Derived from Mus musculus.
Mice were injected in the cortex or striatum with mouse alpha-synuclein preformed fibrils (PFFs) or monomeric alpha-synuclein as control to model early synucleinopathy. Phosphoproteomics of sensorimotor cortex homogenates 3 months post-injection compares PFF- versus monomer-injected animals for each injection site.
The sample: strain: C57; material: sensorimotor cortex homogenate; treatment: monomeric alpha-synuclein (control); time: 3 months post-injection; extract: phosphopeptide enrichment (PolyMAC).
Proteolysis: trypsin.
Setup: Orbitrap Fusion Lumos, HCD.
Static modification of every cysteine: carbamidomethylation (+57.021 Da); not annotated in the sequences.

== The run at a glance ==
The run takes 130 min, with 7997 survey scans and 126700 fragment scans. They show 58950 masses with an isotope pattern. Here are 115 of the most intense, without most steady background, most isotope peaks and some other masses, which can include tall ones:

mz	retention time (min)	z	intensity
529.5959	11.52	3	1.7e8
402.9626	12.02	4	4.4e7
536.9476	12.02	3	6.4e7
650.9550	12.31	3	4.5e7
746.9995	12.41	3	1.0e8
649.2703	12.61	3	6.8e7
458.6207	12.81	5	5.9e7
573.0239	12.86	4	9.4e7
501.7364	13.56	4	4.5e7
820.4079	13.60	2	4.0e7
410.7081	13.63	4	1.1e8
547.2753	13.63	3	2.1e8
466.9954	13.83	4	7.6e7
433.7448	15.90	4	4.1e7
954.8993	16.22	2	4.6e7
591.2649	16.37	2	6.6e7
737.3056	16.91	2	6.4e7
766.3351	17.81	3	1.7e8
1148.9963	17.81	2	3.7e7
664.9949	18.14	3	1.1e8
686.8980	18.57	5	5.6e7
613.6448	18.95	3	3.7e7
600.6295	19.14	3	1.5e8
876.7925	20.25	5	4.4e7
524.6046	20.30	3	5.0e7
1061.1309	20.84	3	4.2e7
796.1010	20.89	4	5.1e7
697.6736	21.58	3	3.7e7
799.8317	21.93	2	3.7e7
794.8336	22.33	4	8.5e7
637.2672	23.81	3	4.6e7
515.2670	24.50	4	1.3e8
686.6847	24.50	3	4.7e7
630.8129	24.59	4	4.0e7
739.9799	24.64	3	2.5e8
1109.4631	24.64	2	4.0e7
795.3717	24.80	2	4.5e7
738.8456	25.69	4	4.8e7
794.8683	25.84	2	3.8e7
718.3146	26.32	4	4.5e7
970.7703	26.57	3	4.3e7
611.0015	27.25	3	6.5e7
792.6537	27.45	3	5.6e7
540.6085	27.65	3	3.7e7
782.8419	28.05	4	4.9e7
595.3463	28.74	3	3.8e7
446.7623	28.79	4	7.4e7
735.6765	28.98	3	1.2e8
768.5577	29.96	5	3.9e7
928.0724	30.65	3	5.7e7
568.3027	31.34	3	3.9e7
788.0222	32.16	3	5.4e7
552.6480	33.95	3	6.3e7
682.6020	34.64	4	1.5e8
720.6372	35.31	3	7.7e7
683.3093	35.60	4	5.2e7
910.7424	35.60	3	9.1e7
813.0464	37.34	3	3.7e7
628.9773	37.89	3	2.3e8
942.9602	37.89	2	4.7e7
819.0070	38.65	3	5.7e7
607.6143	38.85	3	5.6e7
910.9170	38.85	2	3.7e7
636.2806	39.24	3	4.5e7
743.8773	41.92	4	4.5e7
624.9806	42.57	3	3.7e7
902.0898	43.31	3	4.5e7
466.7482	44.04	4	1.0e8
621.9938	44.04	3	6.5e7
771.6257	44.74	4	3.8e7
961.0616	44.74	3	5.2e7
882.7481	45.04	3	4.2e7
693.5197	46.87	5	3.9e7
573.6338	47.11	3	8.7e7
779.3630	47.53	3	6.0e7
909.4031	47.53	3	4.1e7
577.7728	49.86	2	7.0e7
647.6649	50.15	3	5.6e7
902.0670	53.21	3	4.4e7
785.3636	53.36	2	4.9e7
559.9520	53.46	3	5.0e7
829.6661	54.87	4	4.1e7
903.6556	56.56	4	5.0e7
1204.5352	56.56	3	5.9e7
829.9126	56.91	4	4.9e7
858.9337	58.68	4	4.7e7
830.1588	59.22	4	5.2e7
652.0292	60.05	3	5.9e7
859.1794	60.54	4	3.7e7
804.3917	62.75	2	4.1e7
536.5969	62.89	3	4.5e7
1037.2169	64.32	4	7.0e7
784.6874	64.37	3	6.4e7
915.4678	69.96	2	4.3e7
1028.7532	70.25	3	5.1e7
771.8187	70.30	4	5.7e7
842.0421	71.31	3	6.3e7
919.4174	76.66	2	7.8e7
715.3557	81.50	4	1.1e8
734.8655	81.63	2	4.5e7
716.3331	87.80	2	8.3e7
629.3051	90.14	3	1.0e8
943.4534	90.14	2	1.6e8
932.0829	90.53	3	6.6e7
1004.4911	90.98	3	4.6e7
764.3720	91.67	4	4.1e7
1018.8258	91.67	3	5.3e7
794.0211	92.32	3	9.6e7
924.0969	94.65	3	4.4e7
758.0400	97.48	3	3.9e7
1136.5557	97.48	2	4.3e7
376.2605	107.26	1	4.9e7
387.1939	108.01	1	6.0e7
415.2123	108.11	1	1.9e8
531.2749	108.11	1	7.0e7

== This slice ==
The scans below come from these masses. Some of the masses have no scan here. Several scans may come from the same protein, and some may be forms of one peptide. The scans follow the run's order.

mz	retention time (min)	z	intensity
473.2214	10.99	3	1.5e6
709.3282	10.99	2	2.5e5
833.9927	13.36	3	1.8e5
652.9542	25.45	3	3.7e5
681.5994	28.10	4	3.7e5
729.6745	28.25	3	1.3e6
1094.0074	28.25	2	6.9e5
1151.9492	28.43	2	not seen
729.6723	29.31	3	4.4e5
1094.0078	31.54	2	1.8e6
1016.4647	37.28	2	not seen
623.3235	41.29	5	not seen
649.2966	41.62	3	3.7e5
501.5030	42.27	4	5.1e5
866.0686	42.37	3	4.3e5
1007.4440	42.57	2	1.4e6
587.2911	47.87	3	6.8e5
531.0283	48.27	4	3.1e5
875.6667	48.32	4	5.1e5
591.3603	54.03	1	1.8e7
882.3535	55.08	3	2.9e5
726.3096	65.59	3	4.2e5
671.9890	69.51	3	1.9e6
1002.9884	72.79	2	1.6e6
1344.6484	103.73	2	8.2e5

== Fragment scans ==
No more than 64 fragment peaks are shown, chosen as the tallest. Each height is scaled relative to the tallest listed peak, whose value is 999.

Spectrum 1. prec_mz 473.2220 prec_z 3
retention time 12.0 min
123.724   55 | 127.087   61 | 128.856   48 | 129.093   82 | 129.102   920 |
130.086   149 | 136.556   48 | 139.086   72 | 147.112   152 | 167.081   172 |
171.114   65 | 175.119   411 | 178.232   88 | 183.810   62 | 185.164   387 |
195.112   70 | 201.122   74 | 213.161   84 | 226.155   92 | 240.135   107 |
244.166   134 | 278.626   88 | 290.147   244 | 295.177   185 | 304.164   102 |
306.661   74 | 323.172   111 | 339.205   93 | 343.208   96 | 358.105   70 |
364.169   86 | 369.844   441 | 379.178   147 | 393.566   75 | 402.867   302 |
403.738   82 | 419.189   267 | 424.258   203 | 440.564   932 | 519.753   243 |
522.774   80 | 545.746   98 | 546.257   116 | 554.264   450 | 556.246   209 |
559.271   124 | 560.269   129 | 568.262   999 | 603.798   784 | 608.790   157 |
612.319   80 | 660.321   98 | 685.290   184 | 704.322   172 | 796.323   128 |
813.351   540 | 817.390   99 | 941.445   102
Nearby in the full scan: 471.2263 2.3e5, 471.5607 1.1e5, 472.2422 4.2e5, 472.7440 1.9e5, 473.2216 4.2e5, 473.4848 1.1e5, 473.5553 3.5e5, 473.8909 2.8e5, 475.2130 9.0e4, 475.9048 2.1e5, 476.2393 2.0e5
Assignment: IVS[+79.9663]PKQEHEDR
Estimated confidence: very strong, 99%
Ion assignments:
440.564  precursor-H3PO4+++
603.798  y10-H3PO4++
813.351  y6
554.264  y9-H3PO4++
175.119  y1
185.164  a2
419.189  y3
290.147  y2
519.753  y8++
556.246  y4
685.290  y5
796.323  y6-NH3
941.445  y7
226.155  internal-PK
278.626  y4++
213.161  b2

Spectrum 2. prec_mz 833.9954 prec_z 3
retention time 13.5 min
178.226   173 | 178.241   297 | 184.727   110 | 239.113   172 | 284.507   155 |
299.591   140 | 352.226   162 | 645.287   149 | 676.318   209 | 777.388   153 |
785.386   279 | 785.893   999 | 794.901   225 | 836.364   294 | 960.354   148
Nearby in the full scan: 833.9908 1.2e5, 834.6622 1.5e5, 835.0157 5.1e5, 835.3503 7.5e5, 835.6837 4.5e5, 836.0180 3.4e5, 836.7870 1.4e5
Assignment: HTPNTS[+79.9663]DNEGSDTEVCGSNSPSK
Estimated confidence: very weak, 20%
Next best: HTPNTSDNEGS[+79.9663]DTEVCGSNSPSK - very weak, 15%; HTPNT[+79.9663]SDNEGSDTEVCGSNSPSK - very weak, 10%; HTPNTSDNEGSDT[+79.9663]EVCGSNSPSK - very weak, 10%
The doubt is over which residue is modified.
Ion assignments for the first candidate:
836.364  y8
676.318  y7
239.113  b2

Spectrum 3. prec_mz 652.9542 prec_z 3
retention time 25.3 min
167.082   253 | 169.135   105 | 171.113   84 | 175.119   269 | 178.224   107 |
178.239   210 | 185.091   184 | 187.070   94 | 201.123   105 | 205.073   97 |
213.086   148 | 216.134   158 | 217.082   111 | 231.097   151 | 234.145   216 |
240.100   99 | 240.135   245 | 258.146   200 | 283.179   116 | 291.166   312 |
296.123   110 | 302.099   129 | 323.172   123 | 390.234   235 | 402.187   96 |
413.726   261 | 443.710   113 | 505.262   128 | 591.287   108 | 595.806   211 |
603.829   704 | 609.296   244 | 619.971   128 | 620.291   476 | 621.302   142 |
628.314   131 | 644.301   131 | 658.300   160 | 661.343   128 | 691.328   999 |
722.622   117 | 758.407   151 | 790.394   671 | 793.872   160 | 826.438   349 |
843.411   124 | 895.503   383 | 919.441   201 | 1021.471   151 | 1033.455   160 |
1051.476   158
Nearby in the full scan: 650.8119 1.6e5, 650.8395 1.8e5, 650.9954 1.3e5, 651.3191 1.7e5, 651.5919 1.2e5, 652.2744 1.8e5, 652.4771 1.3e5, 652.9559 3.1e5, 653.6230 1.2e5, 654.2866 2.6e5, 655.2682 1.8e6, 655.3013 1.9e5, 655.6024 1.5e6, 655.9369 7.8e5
Assignment: EKGQTT[+79.9663]PDTEVADDVGSK
Estimated confidence: moderate, 80%
Next best: EKGQT[+79.9663]TPDTEVADDVGSK - very weak, 15%
The doubt is over which residue is modified.
Ion assignments for the first candidate:
691.328  y7
790.394  y8
620.291  y6
291.166  y3
240.135  b2-H2O
390.234  y4
234.145  y2
919.441  y9
258.146  b2
658.300  y13-H3PO4++
216.134  y2-H2O
302.099  internal-ADD
505.262  y5

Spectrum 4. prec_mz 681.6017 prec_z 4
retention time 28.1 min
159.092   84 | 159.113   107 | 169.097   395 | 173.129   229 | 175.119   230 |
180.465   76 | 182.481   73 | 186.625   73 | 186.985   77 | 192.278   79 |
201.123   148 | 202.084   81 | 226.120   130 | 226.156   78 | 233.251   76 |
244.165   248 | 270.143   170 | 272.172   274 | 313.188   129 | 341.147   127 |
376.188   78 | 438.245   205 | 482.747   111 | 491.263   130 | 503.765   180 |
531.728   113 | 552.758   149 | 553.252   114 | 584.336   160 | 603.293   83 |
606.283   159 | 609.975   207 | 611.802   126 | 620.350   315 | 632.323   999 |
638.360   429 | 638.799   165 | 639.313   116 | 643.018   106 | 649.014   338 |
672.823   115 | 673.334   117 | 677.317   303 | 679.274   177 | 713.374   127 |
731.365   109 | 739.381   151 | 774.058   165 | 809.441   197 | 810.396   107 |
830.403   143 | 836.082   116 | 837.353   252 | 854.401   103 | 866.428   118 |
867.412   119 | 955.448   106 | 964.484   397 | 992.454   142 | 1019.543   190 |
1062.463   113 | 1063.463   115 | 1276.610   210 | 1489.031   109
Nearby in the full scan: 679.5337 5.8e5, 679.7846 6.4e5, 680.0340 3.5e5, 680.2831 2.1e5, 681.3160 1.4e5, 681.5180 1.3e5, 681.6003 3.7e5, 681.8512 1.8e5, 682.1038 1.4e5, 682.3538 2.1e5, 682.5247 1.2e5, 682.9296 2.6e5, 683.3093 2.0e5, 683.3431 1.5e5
Assignment: VTSVSNPTIKPHSVPSHTDLSKS[+79.9663]PK
Estimated confidence: strong, 90%
Ion assignments:
244.165  y2
173.129  a2
270.143  b3-H2O
638.799  y11++
739.381  y6
201.123  b2
313.188  y3-H3PO4
955.448  y8
854.401  y7
226.156  y2-H2O

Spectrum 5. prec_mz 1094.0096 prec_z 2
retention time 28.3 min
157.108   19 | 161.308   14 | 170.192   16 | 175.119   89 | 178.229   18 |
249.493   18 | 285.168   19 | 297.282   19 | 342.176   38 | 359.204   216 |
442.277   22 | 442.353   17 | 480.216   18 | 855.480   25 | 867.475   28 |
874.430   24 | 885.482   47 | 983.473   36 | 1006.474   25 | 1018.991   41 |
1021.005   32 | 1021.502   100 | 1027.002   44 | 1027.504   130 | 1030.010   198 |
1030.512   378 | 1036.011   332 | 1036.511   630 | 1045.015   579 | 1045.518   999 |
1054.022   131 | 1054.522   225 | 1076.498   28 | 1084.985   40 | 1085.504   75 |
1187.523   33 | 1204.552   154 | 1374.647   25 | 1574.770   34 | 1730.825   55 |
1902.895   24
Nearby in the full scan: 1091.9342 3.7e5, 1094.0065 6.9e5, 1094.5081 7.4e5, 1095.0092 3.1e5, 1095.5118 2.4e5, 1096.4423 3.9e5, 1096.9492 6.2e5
Assignment: RQSSVTSQSQDVASLSS[+79.9663]PSR
Estimated confidence: moderate, 80%
Next best: RQSSVTSQSQDVASLS[+79.9663]SPSR - very weak, 5%
The doubt is over which residue is modified.
Ion assignments for the first candidate:
1045.518  precursor-H3PO4++ M+1
1045.015  precursor-H3PO4++
359.204  y3
1204.552  b11
175.119  y1
1085.504  precursor-NH3++
1730.825  b17-H3PO4
885.482  y9-H3PO4
1084.985  precursor-H2O++
342.176  y3-NH3
983.473  y9
1574.770  b15
1187.523  b11-NH3
1374.647  b13
874.430  b8
285.168  b2
157.108  y1-H2O

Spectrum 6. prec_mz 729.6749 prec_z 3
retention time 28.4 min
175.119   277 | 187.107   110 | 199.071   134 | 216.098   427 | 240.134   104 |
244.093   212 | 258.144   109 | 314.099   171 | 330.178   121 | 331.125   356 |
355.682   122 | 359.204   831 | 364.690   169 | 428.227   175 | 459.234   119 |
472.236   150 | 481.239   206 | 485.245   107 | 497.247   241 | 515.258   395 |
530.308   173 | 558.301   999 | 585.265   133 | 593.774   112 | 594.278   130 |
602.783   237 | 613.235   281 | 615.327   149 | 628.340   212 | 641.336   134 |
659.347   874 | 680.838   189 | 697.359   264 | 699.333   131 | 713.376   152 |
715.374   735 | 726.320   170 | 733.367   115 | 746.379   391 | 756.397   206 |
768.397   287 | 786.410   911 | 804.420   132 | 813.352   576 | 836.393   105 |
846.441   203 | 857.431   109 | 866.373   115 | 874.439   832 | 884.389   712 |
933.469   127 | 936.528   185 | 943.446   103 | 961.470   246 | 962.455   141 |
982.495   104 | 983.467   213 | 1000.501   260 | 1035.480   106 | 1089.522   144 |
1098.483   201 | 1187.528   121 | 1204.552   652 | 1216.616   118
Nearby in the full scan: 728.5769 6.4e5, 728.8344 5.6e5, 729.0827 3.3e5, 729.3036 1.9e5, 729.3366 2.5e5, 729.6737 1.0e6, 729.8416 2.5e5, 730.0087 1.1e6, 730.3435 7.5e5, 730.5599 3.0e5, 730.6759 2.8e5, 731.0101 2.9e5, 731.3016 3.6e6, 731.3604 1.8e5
Assignment: RQSSVTSQSQDVASLSS[+79.9663]PSR
Estimated confidence: very strong, 98%
Ion assignments:
558.301  b5
786.410  y8-H3PO4
659.347  b6
874.439  b8
359.204  y3
715.374  y7-H3PO4
884.389  y8
1204.552  b11
813.352  y7
216.098  internal-QS
515.258  y5-H3PO4
746.379  b7
331.125  internal-SQD
613.235  y5
175.119  y1
1000.501  y10-H3PO4
961.470  b9
602.783  b11++
244.093  internal-QD
628.340  y6-H3PO4
481.239  b9++
846.441  a8
1098.483  y10
428.227  y4-H3PO4
530.308  a5
726.320  y6
364.690  b7-H2O++
472.236  b9-H2O++
1089.522  b10
641.336  b6-H2O
594.278  b11-H2O++ M+1
1187.528  b11-NH3
330.178  b6++
459.234  b4
866.373  y8-H2O
593.774  b11-H2O++
187.107  internal-SV
258.144  internal-VAS
240.134  internal-VAS-H2O

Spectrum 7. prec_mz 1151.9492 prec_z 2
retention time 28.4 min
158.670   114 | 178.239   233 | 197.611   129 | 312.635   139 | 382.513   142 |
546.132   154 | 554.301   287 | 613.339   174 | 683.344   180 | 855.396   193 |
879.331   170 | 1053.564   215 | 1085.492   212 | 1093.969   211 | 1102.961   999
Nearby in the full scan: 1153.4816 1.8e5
Assignment: MREDYDS[+79.9663]VEQDGDEPGPQR
Estimated confidence: weak, 55%
Next best: MREDY[+79.9663]DSVEQDGDEPGPQR - very weak, 5%
The doubt is over which residue is modified.
Ion assignments for the first candidate:
1102.961  precursor-H3PO4++
554.301  y5
855.396  y8
683.344  y6
879.331  b7-H3PO4

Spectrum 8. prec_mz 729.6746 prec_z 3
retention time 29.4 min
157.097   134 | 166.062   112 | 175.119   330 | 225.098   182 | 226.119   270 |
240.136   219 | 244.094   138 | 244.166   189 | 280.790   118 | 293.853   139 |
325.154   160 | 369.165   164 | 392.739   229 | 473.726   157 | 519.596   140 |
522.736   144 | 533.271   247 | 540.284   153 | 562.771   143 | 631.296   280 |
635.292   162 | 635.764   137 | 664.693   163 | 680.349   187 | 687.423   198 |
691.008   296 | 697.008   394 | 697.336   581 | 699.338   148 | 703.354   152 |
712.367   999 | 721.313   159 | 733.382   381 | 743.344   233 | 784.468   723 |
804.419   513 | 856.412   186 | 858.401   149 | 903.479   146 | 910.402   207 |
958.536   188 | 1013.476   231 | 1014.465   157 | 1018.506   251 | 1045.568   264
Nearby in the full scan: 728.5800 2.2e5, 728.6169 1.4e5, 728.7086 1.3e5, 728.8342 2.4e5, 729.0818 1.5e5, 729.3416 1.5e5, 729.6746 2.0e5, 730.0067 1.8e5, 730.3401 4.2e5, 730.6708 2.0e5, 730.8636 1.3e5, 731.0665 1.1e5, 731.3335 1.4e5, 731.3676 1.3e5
Assignment: RQSS[+79.9663]VTSQSQDVASLSSPSR
Estimated confidence: weak, 40%
Next best: RQS[+79.9663]SVTSQSQDVASLSSPSR - very weak, 35%
The doubt is over which residue is modified.
Ion assignments for the first candidate:
697.336  precursor-H3PO4+++ M+1
804.419  y8
697.008  precursor-H3PO4+++
733.382  y7
175.119  y1
1018.506  y10
533.271  y5
856.412  b8-H3PO4
721.313  b6-H2O
540.284  b5-H3PO4
903.479  y9

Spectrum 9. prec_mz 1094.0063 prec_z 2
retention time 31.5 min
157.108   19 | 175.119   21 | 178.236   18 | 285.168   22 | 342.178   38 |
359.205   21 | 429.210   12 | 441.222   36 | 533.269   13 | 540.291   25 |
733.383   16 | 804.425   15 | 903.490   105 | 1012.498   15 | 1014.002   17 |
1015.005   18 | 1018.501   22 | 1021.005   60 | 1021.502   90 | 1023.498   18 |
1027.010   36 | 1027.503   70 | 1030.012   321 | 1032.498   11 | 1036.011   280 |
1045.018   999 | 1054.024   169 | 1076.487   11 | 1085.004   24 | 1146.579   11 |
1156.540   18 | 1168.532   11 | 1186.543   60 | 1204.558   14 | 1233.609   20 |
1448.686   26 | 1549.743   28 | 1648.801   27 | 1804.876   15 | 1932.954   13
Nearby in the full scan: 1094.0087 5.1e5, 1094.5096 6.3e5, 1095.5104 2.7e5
Assignment: RQS[+79.9663]SVTSQSQDVASLSSPSR
Estimated confidence: weak, 55%
Next best: RQSS[+79.9663]VTSQSQDVASLSSPSR - weak, 45%
The doubt is over which residue is modified.
Ion assignments for the first candidate:
1045.018  precursor-H3PO4++
903.490  y9
1186.543  b11-H3PO4
342.178  y3-NH3
441.222  b4-H3PO4
1549.743  y15
1648.801  y16
1448.686  y14
540.291  b5-H3PO4
1085.004  precursor-H2O++
285.168  b2
175.119  y1
359.205  y3
1233.609  y12
157.108  y1-H2O
733.383  y7
1804.876  y18-H3PO4
804.425  y8
533.269  y5
1932.954  y19-H3PO4
429.210  y4-NH3
1146.579  y11

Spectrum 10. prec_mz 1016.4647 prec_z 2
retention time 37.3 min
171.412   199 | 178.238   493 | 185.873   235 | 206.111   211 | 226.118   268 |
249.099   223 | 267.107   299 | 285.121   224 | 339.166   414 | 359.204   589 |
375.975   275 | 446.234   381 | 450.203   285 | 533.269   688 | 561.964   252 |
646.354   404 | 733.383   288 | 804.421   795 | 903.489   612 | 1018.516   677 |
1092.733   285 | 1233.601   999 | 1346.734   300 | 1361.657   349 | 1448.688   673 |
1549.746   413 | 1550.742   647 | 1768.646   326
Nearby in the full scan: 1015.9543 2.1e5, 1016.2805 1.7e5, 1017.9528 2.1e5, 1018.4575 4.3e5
Assignment: QSS[+79.9663]VTSQSQDVASLSSPSR with an M+1 precursor
Estimated confidence: weak, 55%
Next best: QS[+79.9663]SVTSQSQDVASLSSPSR with an M+1 precursor - weak, 45%
The doubt is over which residue is modified.
Ion assignments for the first candidate:
1233.601  y12
804.421  y8
533.269  y5
1018.516  y10
1448.688  y14
1550.742  y15 M+1
903.489  y9
359.204  y3
1549.746  y15
646.354  y6
446.234  y4
1361.657  y13
733.383  y7
285.121  b3-H3PO4

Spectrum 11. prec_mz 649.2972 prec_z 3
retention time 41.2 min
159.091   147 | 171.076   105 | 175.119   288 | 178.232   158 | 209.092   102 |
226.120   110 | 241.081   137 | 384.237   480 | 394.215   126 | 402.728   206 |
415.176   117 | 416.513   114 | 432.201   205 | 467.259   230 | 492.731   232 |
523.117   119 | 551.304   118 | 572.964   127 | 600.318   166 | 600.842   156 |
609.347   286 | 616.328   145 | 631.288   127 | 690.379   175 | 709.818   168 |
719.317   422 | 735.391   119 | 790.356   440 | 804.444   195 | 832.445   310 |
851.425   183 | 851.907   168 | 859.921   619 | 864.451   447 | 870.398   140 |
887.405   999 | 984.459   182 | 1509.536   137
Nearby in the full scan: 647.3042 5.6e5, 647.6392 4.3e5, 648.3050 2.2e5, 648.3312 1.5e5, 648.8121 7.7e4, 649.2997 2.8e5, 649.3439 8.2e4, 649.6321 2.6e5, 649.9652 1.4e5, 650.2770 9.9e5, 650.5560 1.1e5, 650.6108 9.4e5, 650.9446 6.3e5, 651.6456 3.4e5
Assignment: RVQPQWS[+79.9663]PPAGTEPCR
Estimated confidence: very strong, 99%
Ion assignments:
887.405  y8
384.237  b3
864.451  b7-H3PO4
790.356  y7
719.317  y6
175.119  y1
609.347  b5
492.731  y9++
432.201  y3
984.459  y9
159.091  immonium W
415.176  y3-NH3
226.120  internal-QP

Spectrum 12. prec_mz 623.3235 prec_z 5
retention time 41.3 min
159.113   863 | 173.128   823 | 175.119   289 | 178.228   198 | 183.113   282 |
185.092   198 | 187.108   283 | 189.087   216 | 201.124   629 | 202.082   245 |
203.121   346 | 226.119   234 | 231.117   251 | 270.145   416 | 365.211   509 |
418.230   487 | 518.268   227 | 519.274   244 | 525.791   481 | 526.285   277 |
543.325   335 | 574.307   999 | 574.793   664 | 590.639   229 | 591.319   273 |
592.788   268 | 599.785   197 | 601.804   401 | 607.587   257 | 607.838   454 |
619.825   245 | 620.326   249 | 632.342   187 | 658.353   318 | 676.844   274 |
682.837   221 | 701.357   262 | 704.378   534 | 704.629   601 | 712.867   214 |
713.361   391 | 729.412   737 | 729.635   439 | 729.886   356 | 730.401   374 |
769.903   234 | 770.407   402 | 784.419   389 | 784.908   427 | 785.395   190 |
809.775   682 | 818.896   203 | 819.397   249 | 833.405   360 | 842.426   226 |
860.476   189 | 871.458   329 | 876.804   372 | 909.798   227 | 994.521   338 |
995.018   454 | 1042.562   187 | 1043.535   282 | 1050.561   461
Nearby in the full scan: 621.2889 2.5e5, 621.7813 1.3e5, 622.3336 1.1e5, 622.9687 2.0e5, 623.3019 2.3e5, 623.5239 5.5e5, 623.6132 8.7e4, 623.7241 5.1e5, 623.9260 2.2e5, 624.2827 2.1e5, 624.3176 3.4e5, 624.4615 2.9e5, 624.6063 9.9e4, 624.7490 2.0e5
Assignment: VTSVSNPTIKPHSVPS[+79.9663]HTLPSHPLTPSSK
Estimated confidence: weak, 60%
Next best: VTSVSNPTIKPHSVPSHT[+79.9663]LPSHPLTPSSK - very weak, 25%
The doubt is over which residue is modified.
Ion assignments for the first candidate:
173.128  a2
729.412  y7
201.124  b2
365.211  y7++
418.230  y4
525.791  y10++
1050.561  y10
995.018  y19-H3PO4++ M+1
270.145  b3-H2O
784.419  y15-H3PO4++
833.405  y15++
994.521  y19-H3PO4++
183.113  b2-H2O
519.274  y5
842.426  y23+++

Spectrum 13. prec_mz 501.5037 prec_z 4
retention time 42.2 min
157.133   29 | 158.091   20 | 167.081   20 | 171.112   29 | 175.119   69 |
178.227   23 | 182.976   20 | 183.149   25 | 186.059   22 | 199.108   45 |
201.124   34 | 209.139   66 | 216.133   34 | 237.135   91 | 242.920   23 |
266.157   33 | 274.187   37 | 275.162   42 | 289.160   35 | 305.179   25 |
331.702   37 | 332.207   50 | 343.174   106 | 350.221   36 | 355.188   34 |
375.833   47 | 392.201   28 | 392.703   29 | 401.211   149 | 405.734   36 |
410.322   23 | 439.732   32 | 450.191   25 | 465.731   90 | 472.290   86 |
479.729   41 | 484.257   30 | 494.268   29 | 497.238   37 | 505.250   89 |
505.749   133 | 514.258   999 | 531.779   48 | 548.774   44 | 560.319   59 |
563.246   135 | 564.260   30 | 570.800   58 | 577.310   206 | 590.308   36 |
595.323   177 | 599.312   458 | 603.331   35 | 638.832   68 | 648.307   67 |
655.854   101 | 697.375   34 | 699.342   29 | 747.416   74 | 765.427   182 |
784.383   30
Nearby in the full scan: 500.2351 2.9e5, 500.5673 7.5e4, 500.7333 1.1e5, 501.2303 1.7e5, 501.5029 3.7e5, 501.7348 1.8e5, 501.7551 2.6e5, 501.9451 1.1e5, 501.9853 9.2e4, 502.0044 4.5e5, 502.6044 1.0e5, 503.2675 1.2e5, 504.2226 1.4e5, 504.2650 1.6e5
Assignment: HVLSGTLGIPEHTYRS[+79.9663]R
Estimated confidence: moderate, 65%
Next best: HVLSGTLGIPEHT[+79.9663]YRSR - very weak, 30%
The doubt is over which residue is modified.
Ion assignments for the first candidate:
514.258  y8-H3PO4++
599.312  y10-H3PO4++
577.310  b6-H2O
765.427  b8
595.323  b6
401.211  y6-H3PO4++
563.246  y8++
655.854  y11-H3PO4++
237.135  b2
465.731  y7-H3PO4++
747.416  b8-H2O
175.119  y1
648.307  y10++
209.139  a2
570.800  y9-H3PO4++
332.207  b3-H2O
375.833  y8+++
497.238  precursor-NH3++++
350.221  b3
289.160  b6-H2O++
201.124  internal-LS
171.112  internal-LG
494.268  b5
450.191  y6++
158.091  y1-NH3

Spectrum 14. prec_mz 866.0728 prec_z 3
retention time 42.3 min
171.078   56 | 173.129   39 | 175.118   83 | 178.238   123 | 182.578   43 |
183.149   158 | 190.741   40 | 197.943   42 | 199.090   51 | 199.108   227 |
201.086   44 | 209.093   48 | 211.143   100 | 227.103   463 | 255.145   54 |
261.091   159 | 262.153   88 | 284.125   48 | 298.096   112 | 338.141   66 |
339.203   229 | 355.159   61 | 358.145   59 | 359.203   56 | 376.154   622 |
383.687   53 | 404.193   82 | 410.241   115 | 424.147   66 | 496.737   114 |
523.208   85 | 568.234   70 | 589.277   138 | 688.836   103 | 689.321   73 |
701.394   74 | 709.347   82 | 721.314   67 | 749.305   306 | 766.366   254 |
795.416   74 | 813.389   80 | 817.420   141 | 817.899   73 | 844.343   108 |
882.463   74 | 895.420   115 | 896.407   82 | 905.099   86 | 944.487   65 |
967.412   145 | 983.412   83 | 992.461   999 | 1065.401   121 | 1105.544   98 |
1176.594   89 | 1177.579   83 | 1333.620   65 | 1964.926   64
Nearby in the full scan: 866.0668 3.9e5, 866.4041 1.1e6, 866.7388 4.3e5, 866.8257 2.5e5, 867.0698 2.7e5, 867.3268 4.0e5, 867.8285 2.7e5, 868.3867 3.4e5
Assignment: QDS[+79.9663]QGQKTEPLQALPEGPAHCPK
Estimated confidence: weak, 60%
Next best: QDSQGQKT[+79.9663]EPLQALPEGPAHCPK - very weak, 30%
The doubt is over which residue is modified.
Ion assignments for the first candidate:
992.461  y9
766.366  y7
339.203  internal-PLQ
589.277  internal-PEGPAH
1065.401  b9-NH3
895.420  y8
410.241  internal-PLQA
496.737  y9++
1105.544  y10
1176.594  y11
709.347  y6
404.193  y3
355.159  internal-EGPA
383.687  y7++
284.125  internal-PEG

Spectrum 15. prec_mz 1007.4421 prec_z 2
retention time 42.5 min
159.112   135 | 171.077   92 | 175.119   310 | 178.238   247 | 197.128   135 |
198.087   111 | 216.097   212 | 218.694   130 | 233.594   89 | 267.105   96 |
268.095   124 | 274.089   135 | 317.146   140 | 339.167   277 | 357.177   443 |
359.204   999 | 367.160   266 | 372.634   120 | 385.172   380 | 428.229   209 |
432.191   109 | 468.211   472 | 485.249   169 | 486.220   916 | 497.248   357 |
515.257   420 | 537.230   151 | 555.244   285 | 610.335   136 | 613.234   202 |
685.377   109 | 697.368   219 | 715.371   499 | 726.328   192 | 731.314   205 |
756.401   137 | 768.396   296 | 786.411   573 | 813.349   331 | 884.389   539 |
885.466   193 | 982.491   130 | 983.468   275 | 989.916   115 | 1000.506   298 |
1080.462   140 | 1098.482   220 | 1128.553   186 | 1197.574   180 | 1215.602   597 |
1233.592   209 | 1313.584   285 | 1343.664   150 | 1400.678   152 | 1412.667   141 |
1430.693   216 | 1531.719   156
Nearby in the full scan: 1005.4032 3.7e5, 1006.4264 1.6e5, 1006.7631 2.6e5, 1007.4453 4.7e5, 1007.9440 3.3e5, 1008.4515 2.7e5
Relative to scan 6, this peptide measures about 173.13 Da lighter. The peaks in common include that scan's y1, y3, y5, y7, y8 and y10. Moved by the same mass: that scan's b5 to 385.172 (b4 here), b6 to 486.220 (b5 here).
Assignment: [-17.0265]-QSSVTSQSQDVASLSS[+79.9663]PSR
Estimated confidence: strong, 95%
Ion assignments:
359.204  y3
486.220  b5
1215.602  y12-H3PO4
786.411  y8-H3PO4
884.389  y8
715.371  y7-H3PO4
468.211  b5-H2O
357.177  a4
515.257  y5-H3PO4
385.172  b4
813.349  y7
175.119  y1
1000.506  y10-H3PO4
555.244  b6-H2O
1313.584  y12
367.160  b4-H2O
1098.482  y10
1430.693  y14-H3PO4
216.097  internal-SQ
428.229  y4-H3PO4
613.234  y5
1343.664  y13-H3PO4
317.146  internal-TSQ
268.095  b3-H2O
198.087  internal-SQ-H2O
171.077  a2

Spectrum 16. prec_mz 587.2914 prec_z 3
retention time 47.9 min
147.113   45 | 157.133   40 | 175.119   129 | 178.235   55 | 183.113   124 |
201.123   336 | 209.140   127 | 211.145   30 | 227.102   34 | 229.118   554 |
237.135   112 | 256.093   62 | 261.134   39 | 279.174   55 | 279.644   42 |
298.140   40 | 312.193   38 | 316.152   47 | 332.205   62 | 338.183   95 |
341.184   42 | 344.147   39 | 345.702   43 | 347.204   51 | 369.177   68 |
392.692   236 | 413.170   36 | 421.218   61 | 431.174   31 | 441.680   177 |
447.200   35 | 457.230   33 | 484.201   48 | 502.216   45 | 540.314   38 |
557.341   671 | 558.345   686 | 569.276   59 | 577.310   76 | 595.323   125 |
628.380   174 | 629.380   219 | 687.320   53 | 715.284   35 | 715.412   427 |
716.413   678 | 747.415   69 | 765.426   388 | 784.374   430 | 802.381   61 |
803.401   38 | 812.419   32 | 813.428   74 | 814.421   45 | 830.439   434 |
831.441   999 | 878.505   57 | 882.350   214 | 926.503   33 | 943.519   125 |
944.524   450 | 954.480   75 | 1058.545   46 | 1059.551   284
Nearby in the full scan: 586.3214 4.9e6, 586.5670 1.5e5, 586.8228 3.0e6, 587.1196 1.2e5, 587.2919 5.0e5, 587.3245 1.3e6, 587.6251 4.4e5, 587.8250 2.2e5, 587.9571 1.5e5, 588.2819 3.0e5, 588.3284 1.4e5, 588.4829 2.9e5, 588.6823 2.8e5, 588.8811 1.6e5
Assignment: HVLSGTLGIPEHT[+79.9663]YR
Estimated confidence: very strong, 99%
Ion assignments:
784.374  y6-H3PO4
765.426  b8
392.692  y6-H3PO4++
882.350  y6
441.680  y6++
175.119  y1
209.140  a2
595.323  b6
237.135  b2
338.183  y2
577.310  b6-H2O
954.480  y8-H3PO4
747.415  b8-H2O
332.205  b3-H2O
421.218  y3-H3PO4
878.505  b9
687.320  y5-H3PO4
345.702  b7-H2O++
279.644  y4-H3PO4++
Apparently also in the isolation window: LDIDSAPITAR/2 at m/z 586.32, with b2 229.118, y3 347.204, b4 457.230, y5 557.341, y6 628.380, y7 715.412, y8 830.439, y9 943.519, y10 1058.545

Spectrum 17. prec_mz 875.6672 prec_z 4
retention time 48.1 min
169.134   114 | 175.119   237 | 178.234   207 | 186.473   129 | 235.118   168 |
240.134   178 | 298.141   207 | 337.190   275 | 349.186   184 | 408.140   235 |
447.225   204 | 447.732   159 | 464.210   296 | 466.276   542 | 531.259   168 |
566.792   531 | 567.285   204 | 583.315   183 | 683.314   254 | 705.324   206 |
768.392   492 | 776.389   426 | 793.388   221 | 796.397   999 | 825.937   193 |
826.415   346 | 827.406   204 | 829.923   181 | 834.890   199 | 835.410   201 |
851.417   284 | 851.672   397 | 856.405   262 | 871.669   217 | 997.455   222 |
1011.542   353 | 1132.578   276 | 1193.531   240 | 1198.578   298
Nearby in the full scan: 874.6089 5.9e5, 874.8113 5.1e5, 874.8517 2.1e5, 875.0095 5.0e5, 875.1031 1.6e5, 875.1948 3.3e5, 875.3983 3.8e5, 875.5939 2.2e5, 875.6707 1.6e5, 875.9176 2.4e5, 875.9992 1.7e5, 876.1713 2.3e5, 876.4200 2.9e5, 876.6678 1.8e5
Assignment: RPGNEELPPAAATGATSLVAAPHSSSSS[+79.9663]PSKDSSR
Estimated confidence: weak, 55%
Next best: RPGNEELPPAAATGATSLVAAPHSSSS[+79.9663]SPSKDSSR - very weak, 10%; RPGNEELPPAAATGATSLVAAPHSS[+79.9663]SSSPSKDSSR - very weak, 5%; RPGNEELPPAAATGATSLVAAPHSSS[+79.9663]SSPSKDSSR - very weak, 5%
The doubt is over which residue is modified.
Ion assignments for the first candidate:
796.397  b7
566.792  b11++
776.389  y7
464.210  y4
1132.578  b11
337.190  internal-PPAA
683.314  b6
1193.531  y12-H3PO4
175.119  y1
447.225  b8++
834.890  y17-H3PO4++
349.186  y3
240.134  internal-PAA

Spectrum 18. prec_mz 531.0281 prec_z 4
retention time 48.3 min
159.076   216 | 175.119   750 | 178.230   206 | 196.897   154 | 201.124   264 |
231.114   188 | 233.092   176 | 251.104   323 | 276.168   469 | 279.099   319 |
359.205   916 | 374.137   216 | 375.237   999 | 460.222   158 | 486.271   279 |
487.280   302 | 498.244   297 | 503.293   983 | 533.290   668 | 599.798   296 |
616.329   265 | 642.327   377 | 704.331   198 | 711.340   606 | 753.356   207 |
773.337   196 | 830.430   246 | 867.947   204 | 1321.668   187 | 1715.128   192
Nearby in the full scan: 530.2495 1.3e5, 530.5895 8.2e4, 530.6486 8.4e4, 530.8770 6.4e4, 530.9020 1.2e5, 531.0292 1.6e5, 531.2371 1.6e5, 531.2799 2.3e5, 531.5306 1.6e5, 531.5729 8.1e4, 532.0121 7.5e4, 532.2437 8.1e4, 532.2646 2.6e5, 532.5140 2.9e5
Assignment: ASTKVEVDMEKAESLQVTR
Estimated confidence: very strong, 99%
Ion assignments:
375.237  y3
503.293  y4
175.119  y1
276.168  y2
487.280  b5
486.271  y4-NH3
616.329  b6
201.124  internal-SL
830.430  b8
159.076  b2
753.356  b14++
460.222  internal-MEKA

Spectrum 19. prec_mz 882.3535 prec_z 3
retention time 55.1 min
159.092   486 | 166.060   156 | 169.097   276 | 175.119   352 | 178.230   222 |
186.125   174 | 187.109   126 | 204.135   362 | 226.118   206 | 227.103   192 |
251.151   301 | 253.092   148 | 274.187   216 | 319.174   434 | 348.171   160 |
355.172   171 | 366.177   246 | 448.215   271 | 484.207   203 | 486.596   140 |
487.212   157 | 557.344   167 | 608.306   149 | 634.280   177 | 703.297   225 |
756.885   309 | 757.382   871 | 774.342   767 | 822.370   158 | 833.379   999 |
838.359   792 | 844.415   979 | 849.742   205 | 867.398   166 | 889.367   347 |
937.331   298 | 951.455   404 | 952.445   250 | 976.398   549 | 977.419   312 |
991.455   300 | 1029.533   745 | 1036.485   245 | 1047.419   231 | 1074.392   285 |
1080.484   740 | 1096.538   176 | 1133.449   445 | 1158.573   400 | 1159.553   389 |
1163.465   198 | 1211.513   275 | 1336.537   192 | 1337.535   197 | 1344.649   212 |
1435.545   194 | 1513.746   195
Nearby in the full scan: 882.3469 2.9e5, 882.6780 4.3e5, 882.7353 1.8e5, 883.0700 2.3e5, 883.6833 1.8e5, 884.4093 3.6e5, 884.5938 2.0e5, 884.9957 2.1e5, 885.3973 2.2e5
Assignment: IHDLEDDLEMSSDASDAS[+79.9663]GEEGSR
Estimated confidence: strong, 90%
Ion assignments:
838.359  b7
774.342  y8-H3PO4
1080.484  b9
976.398  y10-H3PO4
319.174  y3
175.119  y1
889.367  y9-H3PO4
251.151  b2
448.215  y4
366.177  b3
703.297  y7-H3PO4
1337.535  y14-H3PO4 M+1
1336.537  y14-H3PO4
634.280  y6
348.171  b3-H2O
608.306  b5

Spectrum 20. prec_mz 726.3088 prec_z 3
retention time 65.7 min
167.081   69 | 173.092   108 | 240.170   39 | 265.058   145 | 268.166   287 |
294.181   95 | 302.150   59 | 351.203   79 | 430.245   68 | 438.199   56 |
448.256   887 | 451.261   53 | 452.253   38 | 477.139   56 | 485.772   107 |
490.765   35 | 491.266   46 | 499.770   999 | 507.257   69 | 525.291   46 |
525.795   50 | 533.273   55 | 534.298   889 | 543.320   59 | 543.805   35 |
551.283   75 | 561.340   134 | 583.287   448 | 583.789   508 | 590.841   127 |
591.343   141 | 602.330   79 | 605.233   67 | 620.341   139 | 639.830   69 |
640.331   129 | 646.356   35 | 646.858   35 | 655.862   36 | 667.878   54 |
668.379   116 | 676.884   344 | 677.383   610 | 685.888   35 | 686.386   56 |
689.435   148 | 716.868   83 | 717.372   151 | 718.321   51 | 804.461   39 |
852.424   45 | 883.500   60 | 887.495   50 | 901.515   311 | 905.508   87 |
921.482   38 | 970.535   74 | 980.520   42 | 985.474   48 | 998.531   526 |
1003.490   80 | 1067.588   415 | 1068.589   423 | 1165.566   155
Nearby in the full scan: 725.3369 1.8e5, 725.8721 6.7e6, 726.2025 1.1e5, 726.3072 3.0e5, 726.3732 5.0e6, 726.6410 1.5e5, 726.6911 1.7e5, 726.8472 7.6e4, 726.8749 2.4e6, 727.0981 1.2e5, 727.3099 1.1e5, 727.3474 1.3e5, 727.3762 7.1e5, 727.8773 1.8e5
Assignment: M[+15.9949]DPCGS[+79.9663]PGPPDSGIPPSSGLR
Estimated confidence: very weak, 35%
Next best: M[+15.9949]DPCGS[+79.9663]PGPDPSGIPPSSGLR - very weak, 25%
These differ by one swap of neighbours.
Ion assignments for the first candidate:
583.789  y12-NH3++ M+1
583.287  y12-NH3++
717.372  y15++
640.331  y13++
485.772  y10++
970.535  y10
883.500  y9

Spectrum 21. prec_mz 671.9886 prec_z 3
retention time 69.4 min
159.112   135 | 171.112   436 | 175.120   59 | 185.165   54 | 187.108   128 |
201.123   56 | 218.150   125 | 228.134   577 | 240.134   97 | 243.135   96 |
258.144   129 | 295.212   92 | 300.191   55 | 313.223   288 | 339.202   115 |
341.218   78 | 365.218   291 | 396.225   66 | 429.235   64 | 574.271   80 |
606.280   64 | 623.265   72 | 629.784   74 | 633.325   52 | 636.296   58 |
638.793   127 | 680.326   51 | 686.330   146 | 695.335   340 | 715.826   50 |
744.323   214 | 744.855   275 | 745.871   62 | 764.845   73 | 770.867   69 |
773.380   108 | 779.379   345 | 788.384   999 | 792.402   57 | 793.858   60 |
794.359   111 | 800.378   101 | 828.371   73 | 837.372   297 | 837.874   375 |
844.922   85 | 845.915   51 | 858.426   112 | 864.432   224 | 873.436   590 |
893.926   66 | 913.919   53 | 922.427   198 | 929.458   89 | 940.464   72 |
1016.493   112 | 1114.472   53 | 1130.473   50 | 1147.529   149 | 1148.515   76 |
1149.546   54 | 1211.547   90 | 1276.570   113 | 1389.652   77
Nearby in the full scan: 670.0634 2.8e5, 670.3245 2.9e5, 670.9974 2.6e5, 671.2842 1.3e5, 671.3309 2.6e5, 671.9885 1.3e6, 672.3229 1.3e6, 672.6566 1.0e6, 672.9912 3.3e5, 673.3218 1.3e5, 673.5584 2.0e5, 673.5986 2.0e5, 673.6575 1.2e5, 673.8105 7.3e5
Assignment: GLGISVLEMSHRSS[+79.9663]DFAK
Estimated confidence: weak, 50%
Next best: GLGISVLEMSHRS[+79.9663]SDFAK - weak, 50%
The doubt is over which residue is modified.
Ion assignments for the first candidate:
788.384  y14-H3PO4++
873.436  y16-H3PO4++
228.134  b3
171.112  b2
837.874  y14++ M+1
695.335  y12-H3PO4++
837.372  y14++
365.218  y3
313.223  a4
744.323  y12++
922.427  y16++
1147.529  y10-H3PO4
159.112  internal-SV-CO
258.144  internal-GIS
187.108  internal-SV
638.793  y11-H3PO4++
218.150  y2
1276.570  y11-H3PO4
1016.493  y9-H3PO4
794.359  y13++ M+1
240.134  internal-GIS-H2O
243.135  internal-LE
929.458  y8-H3PO4
844.922  y15-H3PO4++
574.271  y10-H3PO4++
341.218  b4
1389.652  y12-H3PO4
828.371  y14-H2O++
623.265  y10++
893.926  y15++
429.235  internal-SVLE
793.858  y13++
636.296  y6-H3PO4
792.402  y7-H3PO4
201.123  y2-NH3
300.191  internal-ISV
913.919  y16-NH3++
1114.472  y9

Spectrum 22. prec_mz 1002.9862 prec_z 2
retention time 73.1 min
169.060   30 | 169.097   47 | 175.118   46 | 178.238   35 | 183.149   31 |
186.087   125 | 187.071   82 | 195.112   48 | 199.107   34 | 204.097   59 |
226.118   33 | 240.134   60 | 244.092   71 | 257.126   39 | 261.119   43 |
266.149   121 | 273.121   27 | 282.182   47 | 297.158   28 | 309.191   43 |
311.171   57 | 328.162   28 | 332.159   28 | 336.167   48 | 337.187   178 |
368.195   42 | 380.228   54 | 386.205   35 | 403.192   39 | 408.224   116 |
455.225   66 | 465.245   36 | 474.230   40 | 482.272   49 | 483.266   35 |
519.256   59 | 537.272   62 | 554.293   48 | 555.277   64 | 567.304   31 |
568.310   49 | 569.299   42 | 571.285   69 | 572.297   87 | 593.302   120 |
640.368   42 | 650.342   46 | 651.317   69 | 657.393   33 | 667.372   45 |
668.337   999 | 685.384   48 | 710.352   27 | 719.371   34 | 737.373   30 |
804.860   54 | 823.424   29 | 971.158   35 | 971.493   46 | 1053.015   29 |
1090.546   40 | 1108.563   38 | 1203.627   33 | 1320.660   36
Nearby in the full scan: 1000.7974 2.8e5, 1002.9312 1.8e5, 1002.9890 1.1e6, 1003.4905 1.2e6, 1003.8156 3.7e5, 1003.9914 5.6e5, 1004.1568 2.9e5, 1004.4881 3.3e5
Assignment: VSLSNALSSPTS[+79.9663]LPPAAAGQG
Estimated confidence: weak, 45%
Next best: VSLSNALSS[+79.9663]PTSLPPAAAGQG - very weak, 35%; VSLSNALSSPT[+79.9663]SLPPAAAGQG - very weak, 5%; VSLSNALS[+79.9663]SPTSLPPAAAGQG - very weak, 5%
The doubt is over which residue is modified.
Ion assignments for the first candidate:
668.337  y8
337.187  internal-PPAA
186.087  y2-H2O
266.149  internal-PPA
408.224  internal-PPAAA
572.297  b6
187.071  y2-NH3
244.092  y3-NH3
571.285  y7
651.317  y8-NH3
555.277  b6-NH3
240.134  internal-PAA
204.097  y2
311.171  internal-PAAA
195.112  internal-PP
685.384  b7
554.293  b6-H2O
282.182  b3-H2O
169.097  b2-H2O
667.372  b7-H2O
261.119  y3
474.230  y6
257.126  internal-AGQ
403.192  y5
465.245  internal-PPAAAG
386.205  internal-LSNA
199.107  internal-PT
657.393  a7
328.162  internal-AAGQ
332.159  y4
273.121  internal-SNA

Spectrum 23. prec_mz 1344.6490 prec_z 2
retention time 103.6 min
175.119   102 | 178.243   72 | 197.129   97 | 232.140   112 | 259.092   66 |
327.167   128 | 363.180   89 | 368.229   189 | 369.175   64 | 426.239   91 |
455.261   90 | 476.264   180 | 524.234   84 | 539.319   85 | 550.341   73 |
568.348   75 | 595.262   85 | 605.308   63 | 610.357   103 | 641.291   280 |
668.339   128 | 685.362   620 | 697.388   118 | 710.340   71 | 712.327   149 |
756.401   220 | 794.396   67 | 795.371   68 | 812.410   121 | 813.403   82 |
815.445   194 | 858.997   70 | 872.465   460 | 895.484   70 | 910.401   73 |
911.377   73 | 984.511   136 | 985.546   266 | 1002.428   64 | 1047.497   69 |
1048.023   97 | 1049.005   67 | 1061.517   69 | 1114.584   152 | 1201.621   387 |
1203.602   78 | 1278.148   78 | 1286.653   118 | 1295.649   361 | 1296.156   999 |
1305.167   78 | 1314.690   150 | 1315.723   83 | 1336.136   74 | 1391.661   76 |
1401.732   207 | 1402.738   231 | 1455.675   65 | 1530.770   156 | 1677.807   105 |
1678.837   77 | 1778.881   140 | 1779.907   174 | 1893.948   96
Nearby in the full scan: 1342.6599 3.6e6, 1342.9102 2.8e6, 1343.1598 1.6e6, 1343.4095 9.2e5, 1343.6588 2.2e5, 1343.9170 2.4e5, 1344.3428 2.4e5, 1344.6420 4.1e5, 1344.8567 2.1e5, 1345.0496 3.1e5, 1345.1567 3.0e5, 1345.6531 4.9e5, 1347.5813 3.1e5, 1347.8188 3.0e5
Assignment: KGSLS[+79.9663]IEDTFESISELGPLELMGR
Estimated confidence: moderate, 65%
Next best: KGS[+79.9663]LSIEDTFESISELGPLELMGR - very weak, 35%
The doubt is over which residue is modified.
Ion assignments for the first candidate:
1296.156  precursor-H3PO4++ M+1
872.465  y8
1201.621  y11
1295.649  precursor-H3PO4++
985.546  y9
1402.738  y13 M+1
1401.732  y13
815.445  y7
368.229  b4-H2O
476.264  y4
1530.770  y14
1114.584  y10
1314.690  y12
1778.881  y16
812.410  b8-H3PO4
697.388  b7-H3PO4
232.140  y2
175.119  y1
1893.948  y17
455.261  b5-H3PO4
363.180  y3
568.348  b6-H3PO4
1336.136  precursor-NH3++
910.401  b8
795.371  b7
605.308  y5

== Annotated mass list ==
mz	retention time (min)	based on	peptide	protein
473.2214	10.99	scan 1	IVS[+79.9663]PKQEHEDR	Kctd8
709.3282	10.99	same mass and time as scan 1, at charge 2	IVS[+79.9663]PKQEHEDR	Kctd8
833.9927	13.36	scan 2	HTPNTS[+79.9663]DNEGSDTEVCGSNSPSK (only a guess)	Pdzd8, if the peptide is right
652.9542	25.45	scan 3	EKGQTT[+79.9663]PDTEVADDVGSK (site uncertain)	Drp2
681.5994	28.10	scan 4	VTSVSNPTIKPHSVPSHTDLSKS[+79.9663]PK	a variant or close relative of Arhgef7
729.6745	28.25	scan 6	RQSSVTSQSQDVASLSS[+79.9663]PSR	Atp2b2
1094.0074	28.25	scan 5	RQSSVTSQSQDVASLSS[+79.9663]PSR (site uncertain)	Atp2b2
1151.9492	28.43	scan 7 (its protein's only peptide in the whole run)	MREDYDS[+79.9663]VEQDGDEPGPQR (uncertain)	Rbm8a, if the peptide is right (rests on one peptide)
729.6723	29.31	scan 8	RQSS[+79.9663]VTSQSQDVASLSSPSR (only a guess)	Atp2b2, if the peptide is right
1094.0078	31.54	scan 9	RQS[+79.9663]SVTSQSQDVASLSSPSR (site uncertain)	Atp2b2
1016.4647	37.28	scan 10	QSS[+79.9663]VTSQSQDVASLSSPSR with an M+1 precursor (site uncertain)	Atp2b2
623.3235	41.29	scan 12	VTSVSNPTIKPHSVPS[+79.9663]HTLPSHPLTPSSK (site uncertain)	Arhgef7
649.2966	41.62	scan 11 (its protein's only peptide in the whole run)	RVQPQWS[+79.9663]PPAGTEPCR	Cars1 (rests on one peptide)
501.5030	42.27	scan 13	HVLSGTLGIPEHTYRS[+79.9663]R (site uncertain)	Thy1
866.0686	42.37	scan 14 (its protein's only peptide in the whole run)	QDS[+79.9663]QGQKTEPLQALPEGPAHCPK (site uncertain)	Disp2 (rests on one peptide)
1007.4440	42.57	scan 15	[-17.0265]-QSSVTSQSQDVASLSS[+79.9663]PSR	Atp2b2
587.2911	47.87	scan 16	HVLSGTLGIPEHT[+79.9663]YR	Thy1
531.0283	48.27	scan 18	ASTKVEVDMEKAESLQVTR	Nsf
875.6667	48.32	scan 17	RPGNEELPPAAATGATSLVAAPHSSSSS[+79.9663]PSKDSSR (uncertain)	Gapvd1, if the peptide is right
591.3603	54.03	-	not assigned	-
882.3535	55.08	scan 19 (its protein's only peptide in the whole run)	IHDLEDDLEMSSDASDAS[+79.9663]GEEGSR	Gtf2f1 (rests on one peptide)
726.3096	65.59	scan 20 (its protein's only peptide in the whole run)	M[+15.9949]DPCGS[+79.9663]PGPPDSGIPPSSGLR (only a guess)	Ppp1r18os, if the peptide is right (rests on one peptide)
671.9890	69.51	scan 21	GLGISVLEMSHRSS[+79.9663]DFAK (site uncertain)	Psat1
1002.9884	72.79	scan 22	VSLSNALSSPTS[+79.9663]LPPAAAGQG (site uncertain)	Atp2b2
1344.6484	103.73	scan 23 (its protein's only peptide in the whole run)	KGSLS[+79.9663]IEDTFESISELGPLELMGR (site uncertain)	Syt12 (rests on one peptide)

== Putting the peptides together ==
- Scans 4 and 12: 2 peptides of Rho guanine nucleotide exchange factor 7 (Arhgef7, Q9ES28) or of its close relatives.
- Scans 5, 6, 9, 10, 15 and 22: 3 peptides of Calcium-transporting ATPase (Atp2b2, S4R1C4). These scans cover residues 1114-1154 of its 1154 residues. Scan 8 may belong here too.
- Scans 13 and 16: 2 peptides of Thy-1 membrane glycoprotein (Thy1, P01831). These scans cover residues 62-78 of its 162 residues.